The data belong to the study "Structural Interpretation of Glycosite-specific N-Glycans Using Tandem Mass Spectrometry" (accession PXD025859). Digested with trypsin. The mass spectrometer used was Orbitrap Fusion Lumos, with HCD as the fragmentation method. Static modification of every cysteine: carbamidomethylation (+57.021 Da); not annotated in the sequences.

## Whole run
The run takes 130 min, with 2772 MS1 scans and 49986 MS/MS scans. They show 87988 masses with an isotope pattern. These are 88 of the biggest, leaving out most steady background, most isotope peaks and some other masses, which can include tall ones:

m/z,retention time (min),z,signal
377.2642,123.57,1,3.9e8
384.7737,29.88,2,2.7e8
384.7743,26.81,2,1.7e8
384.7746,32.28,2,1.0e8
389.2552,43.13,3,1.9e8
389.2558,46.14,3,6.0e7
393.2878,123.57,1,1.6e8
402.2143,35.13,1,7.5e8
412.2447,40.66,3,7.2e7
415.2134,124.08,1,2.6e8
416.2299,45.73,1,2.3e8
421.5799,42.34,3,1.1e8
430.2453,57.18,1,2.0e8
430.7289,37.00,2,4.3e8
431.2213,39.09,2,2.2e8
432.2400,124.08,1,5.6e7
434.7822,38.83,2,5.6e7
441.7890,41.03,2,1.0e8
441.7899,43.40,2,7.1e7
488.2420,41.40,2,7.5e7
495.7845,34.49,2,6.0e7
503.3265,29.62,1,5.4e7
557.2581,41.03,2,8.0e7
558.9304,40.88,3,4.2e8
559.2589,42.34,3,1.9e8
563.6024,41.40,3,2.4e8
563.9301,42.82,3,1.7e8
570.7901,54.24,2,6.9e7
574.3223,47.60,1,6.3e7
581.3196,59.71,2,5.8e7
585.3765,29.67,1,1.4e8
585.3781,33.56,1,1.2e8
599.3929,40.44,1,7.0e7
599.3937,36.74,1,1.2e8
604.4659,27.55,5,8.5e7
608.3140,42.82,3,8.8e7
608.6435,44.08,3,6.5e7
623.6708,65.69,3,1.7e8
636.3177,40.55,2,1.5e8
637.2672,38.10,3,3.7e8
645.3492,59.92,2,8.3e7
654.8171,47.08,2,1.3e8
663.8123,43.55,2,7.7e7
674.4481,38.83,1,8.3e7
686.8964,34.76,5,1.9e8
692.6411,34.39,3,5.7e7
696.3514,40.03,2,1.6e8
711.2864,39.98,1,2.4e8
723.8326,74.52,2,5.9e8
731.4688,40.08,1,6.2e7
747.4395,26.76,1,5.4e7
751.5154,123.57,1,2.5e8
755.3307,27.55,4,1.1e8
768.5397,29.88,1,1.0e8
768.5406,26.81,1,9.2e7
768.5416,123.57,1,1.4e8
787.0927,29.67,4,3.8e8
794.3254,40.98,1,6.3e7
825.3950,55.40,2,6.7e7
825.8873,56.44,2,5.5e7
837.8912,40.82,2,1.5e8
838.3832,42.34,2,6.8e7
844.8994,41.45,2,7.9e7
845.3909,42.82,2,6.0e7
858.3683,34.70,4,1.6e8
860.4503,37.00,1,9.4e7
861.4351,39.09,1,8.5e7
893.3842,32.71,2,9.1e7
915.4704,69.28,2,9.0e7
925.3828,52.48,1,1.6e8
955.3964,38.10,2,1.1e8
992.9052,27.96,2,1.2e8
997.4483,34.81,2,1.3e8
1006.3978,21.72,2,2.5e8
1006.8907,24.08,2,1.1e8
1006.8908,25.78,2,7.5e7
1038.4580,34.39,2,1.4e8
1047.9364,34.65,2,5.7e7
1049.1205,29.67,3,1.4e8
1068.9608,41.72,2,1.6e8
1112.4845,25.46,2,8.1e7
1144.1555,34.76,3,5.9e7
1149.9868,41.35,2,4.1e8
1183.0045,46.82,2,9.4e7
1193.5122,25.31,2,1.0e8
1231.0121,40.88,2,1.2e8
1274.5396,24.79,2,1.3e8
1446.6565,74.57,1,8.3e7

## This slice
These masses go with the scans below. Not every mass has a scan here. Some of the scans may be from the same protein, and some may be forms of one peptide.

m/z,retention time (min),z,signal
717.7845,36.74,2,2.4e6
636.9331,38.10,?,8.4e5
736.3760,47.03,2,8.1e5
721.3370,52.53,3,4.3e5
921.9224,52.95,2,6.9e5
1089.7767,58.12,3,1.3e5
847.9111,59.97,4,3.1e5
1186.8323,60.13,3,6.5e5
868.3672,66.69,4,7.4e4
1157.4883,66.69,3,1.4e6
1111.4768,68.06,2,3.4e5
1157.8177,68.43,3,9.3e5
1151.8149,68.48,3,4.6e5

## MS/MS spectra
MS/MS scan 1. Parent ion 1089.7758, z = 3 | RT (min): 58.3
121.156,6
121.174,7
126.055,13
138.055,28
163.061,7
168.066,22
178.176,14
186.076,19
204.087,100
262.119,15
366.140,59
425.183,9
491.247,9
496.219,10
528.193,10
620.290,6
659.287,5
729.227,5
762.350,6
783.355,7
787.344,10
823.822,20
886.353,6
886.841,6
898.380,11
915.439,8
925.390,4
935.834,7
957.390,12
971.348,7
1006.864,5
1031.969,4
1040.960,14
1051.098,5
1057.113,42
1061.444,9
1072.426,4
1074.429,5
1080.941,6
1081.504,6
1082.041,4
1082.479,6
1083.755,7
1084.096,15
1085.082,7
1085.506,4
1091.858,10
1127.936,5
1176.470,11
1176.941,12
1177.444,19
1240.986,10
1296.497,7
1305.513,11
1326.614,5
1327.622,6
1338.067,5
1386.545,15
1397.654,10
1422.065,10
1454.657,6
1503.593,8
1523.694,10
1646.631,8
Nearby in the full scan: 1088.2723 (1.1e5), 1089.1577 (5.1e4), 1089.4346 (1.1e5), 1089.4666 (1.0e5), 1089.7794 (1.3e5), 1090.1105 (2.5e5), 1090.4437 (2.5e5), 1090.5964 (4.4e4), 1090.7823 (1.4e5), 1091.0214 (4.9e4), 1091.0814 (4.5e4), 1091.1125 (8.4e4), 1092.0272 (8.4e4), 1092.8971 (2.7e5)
Labelled peaks: y4 491.247 | y5 620.290 | y6 783.355 | y7 898.380 | y8 1061.444 | y9 1176.470 | y10 1305.513 | y13 1646.631 | y13++ 823.822 | y15++ 935.834 | y16++ 971.348 | y17++ 1006.864 | y20++ 1176.941 | y21++ 1240.986 | y23++ 1386.545 | y24++ 1422.065 | y25++ 1503.593 | b2 262.119 | b3 425.183 | b4 496.219 | b5 659.287 | b6 787.344 | b7 915.439 | b11 1326.614 | b12 1397.654 | y15-H3PO4++ 886.841 | y22-NH3++ 1296.497 | b14-H3PO4 1523.694 | b14-H3PO4++ 762.350 | prec-H3PO4+++ 1057.113 | prec-NH3+++ 1084.096 | y20++ 13C 1177.444 | b11 13C 1327.622
Putative IDs:
1. FNYAYQKPENAAGS[Phospho]PDEEDYDYESQEK: 99%

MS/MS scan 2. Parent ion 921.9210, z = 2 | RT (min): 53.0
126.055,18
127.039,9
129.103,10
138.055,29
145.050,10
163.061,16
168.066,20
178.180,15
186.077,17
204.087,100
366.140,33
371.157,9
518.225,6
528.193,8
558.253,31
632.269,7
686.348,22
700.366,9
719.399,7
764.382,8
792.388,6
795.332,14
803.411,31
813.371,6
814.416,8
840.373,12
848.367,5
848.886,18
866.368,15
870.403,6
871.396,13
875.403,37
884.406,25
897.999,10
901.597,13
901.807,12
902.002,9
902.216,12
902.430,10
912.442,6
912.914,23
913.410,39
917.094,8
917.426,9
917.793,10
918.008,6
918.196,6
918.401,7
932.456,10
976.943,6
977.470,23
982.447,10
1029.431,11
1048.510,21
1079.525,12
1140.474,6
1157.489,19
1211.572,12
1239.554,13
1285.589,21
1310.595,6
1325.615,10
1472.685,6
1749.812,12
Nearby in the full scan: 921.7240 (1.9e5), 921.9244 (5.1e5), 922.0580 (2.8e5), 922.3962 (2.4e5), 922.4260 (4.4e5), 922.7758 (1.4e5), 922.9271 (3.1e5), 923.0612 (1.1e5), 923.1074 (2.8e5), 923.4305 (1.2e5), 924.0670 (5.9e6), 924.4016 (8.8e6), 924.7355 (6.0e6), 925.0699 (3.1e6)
Labelled peaks: y6 558.253 | y7 686.348 | y9 977.470 | y10 1048.510 | y11 1211.572 | y12 1325.615 | y13 1472.685 | y16++ 871.396 | b4 371.157 | b5 518.225 | b6 632.269 | b7 795.332 | b8 866.368 | b9 1029.431 | b10 1157.489 | b11 1285.589 | b14++ 813.371 | b15++ 848.886 | b16++ 884.406 | b8-H2O 848.367 | b10-NH3 1140.474 | b15-NH3++ 840.373 | b16-H2O++ 875.403 | prec-H2O++ 912.914 | prec-NH3++ 913.410
Putative IDs:
1. TPGDFNYAYQKPENAAG: 99%

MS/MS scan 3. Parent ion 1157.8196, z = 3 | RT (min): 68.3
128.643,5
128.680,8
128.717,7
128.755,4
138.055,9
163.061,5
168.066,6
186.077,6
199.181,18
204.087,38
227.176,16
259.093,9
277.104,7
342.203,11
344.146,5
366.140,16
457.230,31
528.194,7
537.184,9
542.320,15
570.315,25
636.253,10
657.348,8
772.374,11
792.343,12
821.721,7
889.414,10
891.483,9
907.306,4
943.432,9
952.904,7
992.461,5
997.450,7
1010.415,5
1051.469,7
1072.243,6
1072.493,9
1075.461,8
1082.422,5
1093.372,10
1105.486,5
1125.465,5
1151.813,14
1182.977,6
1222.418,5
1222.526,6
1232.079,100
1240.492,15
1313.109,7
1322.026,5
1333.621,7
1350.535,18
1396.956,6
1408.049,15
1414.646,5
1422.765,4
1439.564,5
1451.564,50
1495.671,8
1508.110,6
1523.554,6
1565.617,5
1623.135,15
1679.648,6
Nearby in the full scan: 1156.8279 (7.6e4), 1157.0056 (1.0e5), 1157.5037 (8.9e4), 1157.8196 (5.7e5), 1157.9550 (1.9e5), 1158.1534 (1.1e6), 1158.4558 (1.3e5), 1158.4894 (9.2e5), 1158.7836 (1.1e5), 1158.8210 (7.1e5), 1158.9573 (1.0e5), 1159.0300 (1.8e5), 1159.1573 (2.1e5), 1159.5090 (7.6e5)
Labelled peaks: y12 1439.564 | y17++ 952.904 | y18++ 1010.415 | y20++ 1125.465 | y22++ 1240.492 | y23++ 1322.026 | y24++ 1350.535 | y25++ 1408.049 | y26++ 1451.564 | y27++ 1508.110 | y28++ 1565.617 | y29++ 1623.135 | y29+++ 1082.422 | b2 227.176 | b3 342.203 | b4 457.230 | b5 570.315 | b6 657.348 | b7 772.374 | b9 992.461 | b22++ 1182.977 | a2 199.181 | a5 542.320 | prec-H2O+++ 1151.813 | LDD internal 344.146
Putative IDs:
1. LLDDISN[Deamidated]GYDDTEDGGHTLGDCSYSYETTEK: 90%

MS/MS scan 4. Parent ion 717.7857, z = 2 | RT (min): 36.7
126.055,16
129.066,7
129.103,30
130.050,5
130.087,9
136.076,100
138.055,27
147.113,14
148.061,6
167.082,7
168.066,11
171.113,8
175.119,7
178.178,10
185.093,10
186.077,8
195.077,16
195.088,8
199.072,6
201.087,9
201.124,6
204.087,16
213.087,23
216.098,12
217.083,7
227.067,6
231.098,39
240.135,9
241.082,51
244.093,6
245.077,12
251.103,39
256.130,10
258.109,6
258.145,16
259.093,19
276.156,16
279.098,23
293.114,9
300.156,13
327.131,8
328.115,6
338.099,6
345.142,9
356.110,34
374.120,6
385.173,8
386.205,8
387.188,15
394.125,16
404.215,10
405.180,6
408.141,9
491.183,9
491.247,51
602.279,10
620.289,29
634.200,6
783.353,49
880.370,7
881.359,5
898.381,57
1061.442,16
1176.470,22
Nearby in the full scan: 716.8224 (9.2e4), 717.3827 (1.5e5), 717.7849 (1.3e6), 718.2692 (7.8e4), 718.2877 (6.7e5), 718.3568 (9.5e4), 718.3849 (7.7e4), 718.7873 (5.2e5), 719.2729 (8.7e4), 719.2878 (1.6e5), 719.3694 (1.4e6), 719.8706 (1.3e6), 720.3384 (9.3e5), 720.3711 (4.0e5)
Against scan 1, the neutral mass is about 1832.75 Da lighter. Recurring here: that scan's y4, y5, y6, y7, y8 and y9.
Labelled peaks: y1 147.113 | y2 276.156 | y3 404.215 | y4 491.247 | y5 620.289 | y6 783.353 | y7 898.381 | y8 1061.442 | y9 1176.470 | b2 259.093 | b3 374.120 | y1-H2O 129.103 | y1-NH3 130.087 | y2-H2O 258.145 | y3-H2O 386.205 | y3-NH3 387.188 | y5-H2O 602.279 | y7-H2O 880.370 | y7-NH3 881.359 | b2-H2O 241.082 | b3-H2O 356.110 | b5-H2O 634.200 | a2 231.098 | ES-H2O internal 199.072 | SQ internal 216.098 | ES internal 217.083 | ED-H2O internal 227.067 | ED internal 245.077 | DY-CO internal 251.103 | QE internal 258.109 | DY internal 279.098 | YE internal 293.114 | ESQ-H2O internal 327.131 | ESQ internal 345.142 | DYD internal 394.125 | EDY internal 408.141 | immonium Y 136.076
Putative IDs:
1. EEDYDYESQEK: 99%

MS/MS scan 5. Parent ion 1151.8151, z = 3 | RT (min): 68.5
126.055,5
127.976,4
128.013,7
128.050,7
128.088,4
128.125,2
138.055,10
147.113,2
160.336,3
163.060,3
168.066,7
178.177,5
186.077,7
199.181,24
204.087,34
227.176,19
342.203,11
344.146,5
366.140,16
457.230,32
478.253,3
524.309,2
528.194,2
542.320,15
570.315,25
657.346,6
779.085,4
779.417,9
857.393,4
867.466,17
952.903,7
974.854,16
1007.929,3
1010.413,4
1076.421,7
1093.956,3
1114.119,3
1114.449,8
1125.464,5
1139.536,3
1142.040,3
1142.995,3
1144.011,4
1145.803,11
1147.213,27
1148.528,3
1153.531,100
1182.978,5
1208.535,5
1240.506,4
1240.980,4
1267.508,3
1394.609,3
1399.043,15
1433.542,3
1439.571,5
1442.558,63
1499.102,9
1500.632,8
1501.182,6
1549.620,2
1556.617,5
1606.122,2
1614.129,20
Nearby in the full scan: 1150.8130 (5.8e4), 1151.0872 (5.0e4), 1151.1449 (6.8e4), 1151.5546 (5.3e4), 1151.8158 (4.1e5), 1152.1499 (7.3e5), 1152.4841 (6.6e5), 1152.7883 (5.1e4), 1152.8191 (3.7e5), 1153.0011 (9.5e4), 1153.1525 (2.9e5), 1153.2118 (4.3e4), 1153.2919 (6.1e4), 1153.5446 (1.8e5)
Compared with scan 3, the neutral mass is about 18.01 Da lighter. Recurring here: scan 3's b3, b4, b5, b6, y12, y17++, y18++ and y20++. Moved by the same mass, divided by the ion's charge: scan 3's y25++ to 1399.043, y26++ to 1442.558, y27++ to 1499.102, y28++ to 1556.617, y29++ to 1614.129.
Labelled peaks: y1 147.113 | y4 478.253 | y7 857.393 | y10 1267.508 | y12 1439.571 | y17++ 952.903 | y18++ 1010.413 | y20++ 1125.464 | y21++ 1182.978 | y25++ 1399.043 | y26++ 1442.558 | y27++ 1499.102 | y28++ 1556.617 | y29++ 1614.129 | y29+++ 1076.421 | y30+++ 1114.119 | b2 227.176 | b3 342.203 | b4 457.230 | b5 570.315 | b6 657.346 | b14 1549.620 | b19++ 1007.929 | b21++ 1093.956 | y26-H2O++ 1433.542 | a2 199.181 | a5 542.320 | prec-H2O+++ 1145.803 | LDD internal 344.146 | y30+++ 13C 1114.449
Putative IDs:
1. LLDDISN[Ammonia-loss]GYDDTEDGGHTLGDCSYSYETTEK: 70%

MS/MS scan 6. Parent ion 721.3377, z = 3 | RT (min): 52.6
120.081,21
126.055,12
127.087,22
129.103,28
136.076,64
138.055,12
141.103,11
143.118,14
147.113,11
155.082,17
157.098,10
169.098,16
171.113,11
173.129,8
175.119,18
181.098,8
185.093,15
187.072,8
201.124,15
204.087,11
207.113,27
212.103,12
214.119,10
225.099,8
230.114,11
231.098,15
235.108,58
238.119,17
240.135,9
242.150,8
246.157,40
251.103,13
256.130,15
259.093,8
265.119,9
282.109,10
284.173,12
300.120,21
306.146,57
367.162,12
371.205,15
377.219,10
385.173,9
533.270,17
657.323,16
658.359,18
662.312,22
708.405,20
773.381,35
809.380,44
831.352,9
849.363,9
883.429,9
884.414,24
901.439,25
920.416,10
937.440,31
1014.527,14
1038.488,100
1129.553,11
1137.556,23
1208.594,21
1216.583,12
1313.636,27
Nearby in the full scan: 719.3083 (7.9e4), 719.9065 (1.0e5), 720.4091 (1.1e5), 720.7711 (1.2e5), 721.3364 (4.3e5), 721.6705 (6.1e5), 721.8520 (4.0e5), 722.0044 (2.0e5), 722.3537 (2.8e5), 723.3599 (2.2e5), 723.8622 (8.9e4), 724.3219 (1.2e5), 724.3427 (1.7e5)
Labelled peaks: y1 147.113 | y2 284.173 | y3 371.205 | y6 658.359 | y7 773.381 | y8 901.439 | y9 1014.527 | y10 1129.553 | y11 1216.583 | y12 1313.636 | y12++ 657.323 | b2 155.082 | b3 256.130 | b4 385.173 | b8 849.363 | y1-H2O 129.103 | y8-H2O 883.429 | y8-NH3 884.414 | b3-H2O 238.119 | b4-H2O 367.162 | b8-H2O 831.352 | a2 127.087 | PSD-H2O internal 282.109 | PSD internal 300.120 | immonium Y 136.076
Putative IDs:
1. GPTEVDYSPSDIQDSSLSHK: 99%

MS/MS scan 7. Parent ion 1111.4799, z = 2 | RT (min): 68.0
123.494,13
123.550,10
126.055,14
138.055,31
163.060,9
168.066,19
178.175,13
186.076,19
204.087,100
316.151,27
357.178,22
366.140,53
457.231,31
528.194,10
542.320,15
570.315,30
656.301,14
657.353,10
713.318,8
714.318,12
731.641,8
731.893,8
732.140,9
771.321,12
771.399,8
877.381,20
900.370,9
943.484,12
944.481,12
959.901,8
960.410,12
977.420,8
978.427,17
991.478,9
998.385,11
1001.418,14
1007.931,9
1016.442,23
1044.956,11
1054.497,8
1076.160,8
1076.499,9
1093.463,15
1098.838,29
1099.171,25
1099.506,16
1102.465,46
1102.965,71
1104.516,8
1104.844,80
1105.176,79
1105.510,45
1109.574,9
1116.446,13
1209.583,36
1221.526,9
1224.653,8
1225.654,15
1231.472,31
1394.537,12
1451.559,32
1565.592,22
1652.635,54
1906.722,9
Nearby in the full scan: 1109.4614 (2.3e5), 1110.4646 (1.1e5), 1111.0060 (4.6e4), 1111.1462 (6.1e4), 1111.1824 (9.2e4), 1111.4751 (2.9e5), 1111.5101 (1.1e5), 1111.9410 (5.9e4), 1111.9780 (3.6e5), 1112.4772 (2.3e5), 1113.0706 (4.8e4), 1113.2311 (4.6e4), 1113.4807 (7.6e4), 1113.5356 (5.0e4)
Compared with scan 3, this peptide measures about 1249.49 Da lighter. Shared peaks include that scan's b4, b5 and b6. Moved by the same mass, divided by the ion's charge: that scan's y29++ to 998.385 (y19++ here).
Labelled peaks: y7 656.301 | y8 771.321 | y9 900.370 | y10 1001.418 | y11 1116.446 | y12 1231.472 | y13 1394.537 | y14 1451.559 | y15 1565.592 | y16 1652.635 | y19++ 998.385 | b4 457.231 | b5 570.315 | b6 657.353 | b9 991.478 | b11 1221.526 | b18++ 959.901 | b19++ 1016.442 | b20++ 1044.956 | b19-NH3++ 1007.931 | a5 542.320 | prec-H2O++ 1102.465 | prec-NH3++ 1102.965 | DIS internal 316.151 | b18++ 13C 960.410
Putative IDs:
1. LLDDISNGYDDTEDGGHTLGD: 99%

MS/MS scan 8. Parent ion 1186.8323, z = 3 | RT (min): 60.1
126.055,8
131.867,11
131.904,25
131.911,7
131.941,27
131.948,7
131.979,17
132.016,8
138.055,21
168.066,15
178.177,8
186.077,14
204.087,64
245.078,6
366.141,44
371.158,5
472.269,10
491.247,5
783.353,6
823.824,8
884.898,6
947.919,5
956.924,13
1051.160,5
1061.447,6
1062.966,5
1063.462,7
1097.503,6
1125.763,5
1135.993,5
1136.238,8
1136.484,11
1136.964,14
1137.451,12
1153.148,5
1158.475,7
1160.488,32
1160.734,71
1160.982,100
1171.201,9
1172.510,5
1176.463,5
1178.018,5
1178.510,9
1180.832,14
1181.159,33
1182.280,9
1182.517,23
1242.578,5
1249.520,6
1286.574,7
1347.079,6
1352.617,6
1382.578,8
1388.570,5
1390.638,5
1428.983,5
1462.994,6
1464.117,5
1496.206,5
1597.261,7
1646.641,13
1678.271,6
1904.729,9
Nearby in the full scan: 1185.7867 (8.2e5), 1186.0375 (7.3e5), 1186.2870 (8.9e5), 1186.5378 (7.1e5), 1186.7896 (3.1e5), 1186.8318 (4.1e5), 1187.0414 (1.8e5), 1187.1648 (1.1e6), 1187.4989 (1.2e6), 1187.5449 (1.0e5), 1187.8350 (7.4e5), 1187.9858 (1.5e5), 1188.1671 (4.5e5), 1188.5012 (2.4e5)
Against scan 4, this peptide measures about 2123.92 Da heavier. Recurring here: scan 4's y4, y6 and y8.
Labelled peaks: y4 491.247 | y6 783.353 | y8 1061.447 | y13 1646.641 | y13++ 823.824 | y20++ 1136.964 | y24++ 1382.578 | y25++ 1464.117 | y30+++ 1153.148 | b4 371.158 | b10 1158.475 | b11 1286.574 | b16++ 884.898 | b18++ 956.924 | b20++ 1062.966 | b23++ 1249.520 | b25++ 1388.570 | b18-H2O++ 947.919 | prec-H2O+++ 1180.832 | prec-NH3+++ 1181.159 | b20++ 13C 1063.462
Putative IDs:
1. TPGDFNYAYQ[Deamidated]KPENAAGSPDEEDYDYESQEK: 85%

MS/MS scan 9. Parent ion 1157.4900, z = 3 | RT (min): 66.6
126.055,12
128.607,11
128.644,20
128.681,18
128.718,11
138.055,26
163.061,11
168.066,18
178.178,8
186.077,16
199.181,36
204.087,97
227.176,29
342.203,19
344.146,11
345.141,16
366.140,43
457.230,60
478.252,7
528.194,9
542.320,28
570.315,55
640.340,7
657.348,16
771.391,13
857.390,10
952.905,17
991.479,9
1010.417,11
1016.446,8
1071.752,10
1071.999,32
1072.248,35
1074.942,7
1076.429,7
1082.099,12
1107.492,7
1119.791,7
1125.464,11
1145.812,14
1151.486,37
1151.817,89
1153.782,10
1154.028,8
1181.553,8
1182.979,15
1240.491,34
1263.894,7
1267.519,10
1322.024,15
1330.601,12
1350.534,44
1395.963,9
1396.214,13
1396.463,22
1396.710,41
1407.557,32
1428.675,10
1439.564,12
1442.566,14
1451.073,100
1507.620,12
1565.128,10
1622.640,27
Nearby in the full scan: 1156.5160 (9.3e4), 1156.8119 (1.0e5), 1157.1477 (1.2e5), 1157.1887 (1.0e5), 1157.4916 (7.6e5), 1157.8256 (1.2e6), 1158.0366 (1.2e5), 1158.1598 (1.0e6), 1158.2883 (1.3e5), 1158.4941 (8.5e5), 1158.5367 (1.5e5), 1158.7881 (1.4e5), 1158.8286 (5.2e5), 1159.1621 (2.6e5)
Relative to scan 3, the neutral mass is about 0.99 Da lighter. Shared peaks include scan 3's b6, y12, y17++, y18++, y20++, y22++, y23++ and y24++. Moved by the same mass, divided by the ion's charge: that scan's b7 to 771.391, b9 to 991.479, y25++ to 1407.557, y26++ to 1451.073, y27++ to 1507.620.
Labelled peaks: y4 478.252 | y7 857.390 | y9 1107.492 | y10 1267.519 | y12 1439.564 | y17++ 952.905 | y18++ 1010.417 | y19++ 1074.942 | y20++ 1125.464 | y21++ 1182.979 | y22++ 1240.491 | y23++ 1322.024 | y24++ 1350.534 | y25++ 1407.557 | y26++ 1451.073 | y27++ 1507.620 | y28++ 1565.128 | y29++ 1622.640 | y29+++ 1082.099 | y30+++ 1119.791 | b2 227.176 | b3 342.203 | b4 457.230 | b5 570.315 | b6 657.348 | b7 771.391 | b9 991.479 | b19++ 1016.446 | y26-NH3++ 1442.566 | a2 199.181 | a5 542.320 | prec-H2O+++ 1151.486 | prec-NH3+++ 1151.817 | LDD internal 344.146
Putative IDs:
1. LLDDISNGYDDTEDGGHTLGDCSYSYETTEK: 99%

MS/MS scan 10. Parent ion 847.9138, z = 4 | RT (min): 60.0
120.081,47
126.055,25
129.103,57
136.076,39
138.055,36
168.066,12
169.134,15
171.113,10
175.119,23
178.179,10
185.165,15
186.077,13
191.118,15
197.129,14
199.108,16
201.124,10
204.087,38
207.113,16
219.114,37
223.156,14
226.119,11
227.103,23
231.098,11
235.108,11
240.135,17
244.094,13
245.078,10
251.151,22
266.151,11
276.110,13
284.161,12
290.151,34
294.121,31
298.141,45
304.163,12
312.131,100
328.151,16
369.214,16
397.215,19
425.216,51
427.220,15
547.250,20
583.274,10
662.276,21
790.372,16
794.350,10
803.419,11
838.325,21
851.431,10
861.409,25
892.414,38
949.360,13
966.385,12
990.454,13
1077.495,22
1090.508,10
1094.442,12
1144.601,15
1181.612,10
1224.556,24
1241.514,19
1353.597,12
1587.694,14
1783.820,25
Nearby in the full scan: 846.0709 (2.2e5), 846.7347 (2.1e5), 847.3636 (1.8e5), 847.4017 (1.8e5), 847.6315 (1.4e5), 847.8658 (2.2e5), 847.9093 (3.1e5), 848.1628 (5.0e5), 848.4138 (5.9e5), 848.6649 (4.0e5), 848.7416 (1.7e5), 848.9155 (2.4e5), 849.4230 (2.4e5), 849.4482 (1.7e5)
Labelled peaks: y1 175.119 | y2 304.163 | y4 547.250 | y5 662.276 | y6 790.372 | y7 861.409 | y8 990.454 | y10 1224.556 | y11 1353.597 | y13 1587.694 | y13++ 794.350 | y15 1783.820 | y15++ 892.414 | y19++ 1090.508 | b3 312.131 | b4 425.216 | b8 851.431 | b15++ 803.419 | b3-H2O 294.121 | PVS-H2O internal 266.151 | PVS internal 284.161 | PQ[Deamidated]A internal 298.141 | PTE internal 328.151 | PTEV internal 427.220 | immonium F 120.081
Putative IDs:
1. SSHLPTEVTEKPQ[Deamidated]AVPVSFEFSEAKDENER: 90%

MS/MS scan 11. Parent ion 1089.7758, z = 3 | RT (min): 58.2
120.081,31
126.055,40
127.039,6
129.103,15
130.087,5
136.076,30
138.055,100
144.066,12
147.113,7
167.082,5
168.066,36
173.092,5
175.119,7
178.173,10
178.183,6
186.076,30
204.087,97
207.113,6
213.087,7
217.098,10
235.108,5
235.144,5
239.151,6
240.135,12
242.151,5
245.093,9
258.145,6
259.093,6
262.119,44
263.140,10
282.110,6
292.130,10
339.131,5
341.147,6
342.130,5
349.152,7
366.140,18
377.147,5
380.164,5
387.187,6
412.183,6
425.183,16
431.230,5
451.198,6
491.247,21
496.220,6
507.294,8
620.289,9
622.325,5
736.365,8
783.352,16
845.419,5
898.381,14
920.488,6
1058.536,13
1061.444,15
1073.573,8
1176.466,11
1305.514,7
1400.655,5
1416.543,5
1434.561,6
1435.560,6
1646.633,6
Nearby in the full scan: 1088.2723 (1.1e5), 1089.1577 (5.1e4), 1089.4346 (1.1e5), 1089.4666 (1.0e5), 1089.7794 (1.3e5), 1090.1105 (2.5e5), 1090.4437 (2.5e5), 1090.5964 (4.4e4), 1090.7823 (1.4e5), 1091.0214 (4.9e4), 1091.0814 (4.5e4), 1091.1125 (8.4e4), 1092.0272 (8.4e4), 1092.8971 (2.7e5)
Same precursor as scan 1 and at about the same time. Recurring here: scan 1's y4, y5, y6, y7, y8, y9, y10 and y13.
Labelled peaks: y1 147.113 | y4 491.247 | y5 620.289 | y6 783.352 | y7 898.381 | y8 1061.444 | y9 1176.466 | y10 1305.514 | y11 1434.561 | y13 1646.633 | b2 262.119 | b3 425.183 | b4 496.220 | y1-H2O 129.103 | y1-NH3 130.087 | y2-H2O 258.145 | y3-NH3 387.187 | y11-H2O 1416.543 | b2-NH3 245.093 | PEN internal 341.147 | PDE internal 342.130 | NYA internal 349.152 | PENA internal 412.183 | immonium F 120.081 | immonium Y 136.076 | y11 13C 1435.560
Putative IDs:
1. FNYAYQKPENAAGS[Phospho]PDEEDYDYESQEK: 90%
2. FNYAY[Phospho]QKPENAAGSPDEEDYDYESQEK: 5%
Localization is not certain.

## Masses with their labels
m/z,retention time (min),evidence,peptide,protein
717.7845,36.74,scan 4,EEDYDYESQEK,Map1b
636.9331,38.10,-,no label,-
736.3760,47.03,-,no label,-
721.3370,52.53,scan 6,GPTEVDYSPSDIQDSSLSHK,Map1b
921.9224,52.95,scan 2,TPGDFNYAYQKPENAAG,Map1b
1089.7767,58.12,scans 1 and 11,FNYAYQKPENAAGS[Phospho]PDEEDYDYESQEK,Map1b
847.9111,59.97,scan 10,SSHLPTEVTEKPQ[Deamidated]AVPVSFEFSEAKDENER,Map1b
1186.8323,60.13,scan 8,TPGDFNYAYQ[Deamidated]KPENAAGSPDEEDYDYESQEK,Map1b
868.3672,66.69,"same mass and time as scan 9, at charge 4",LLDDISNGYDDTEDGGHTLGDCSYSYETTEK,Map1b
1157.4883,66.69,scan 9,LLDDISNGYDDTEDGGHTLGDCSYSYETTEK,Map1b
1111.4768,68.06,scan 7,LLDDISNGYDDTEDGGHTLGD,Map1b
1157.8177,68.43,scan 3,LLDDISN[Deamidated]GYDDTEDGGHTLGDCSYSYETTEK,Map1b
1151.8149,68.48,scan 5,LLDDISN[Ammonia-loss]GYDDTEDGGHTLGDCSYSYETTEK (uncertain),"Map1b, if the peptide is right"

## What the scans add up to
- Scans 1, 2, 3, 4, 6, 7, 8, 9, 10 and 11: 8 peptides of Microtubule-associated protein 1B (Map1b, P14873). These scans cover residues 1340-1369, 1679-1698, 1860-1890 and 1979-2009 of its 2464 residues. Scan 5 may belong here too.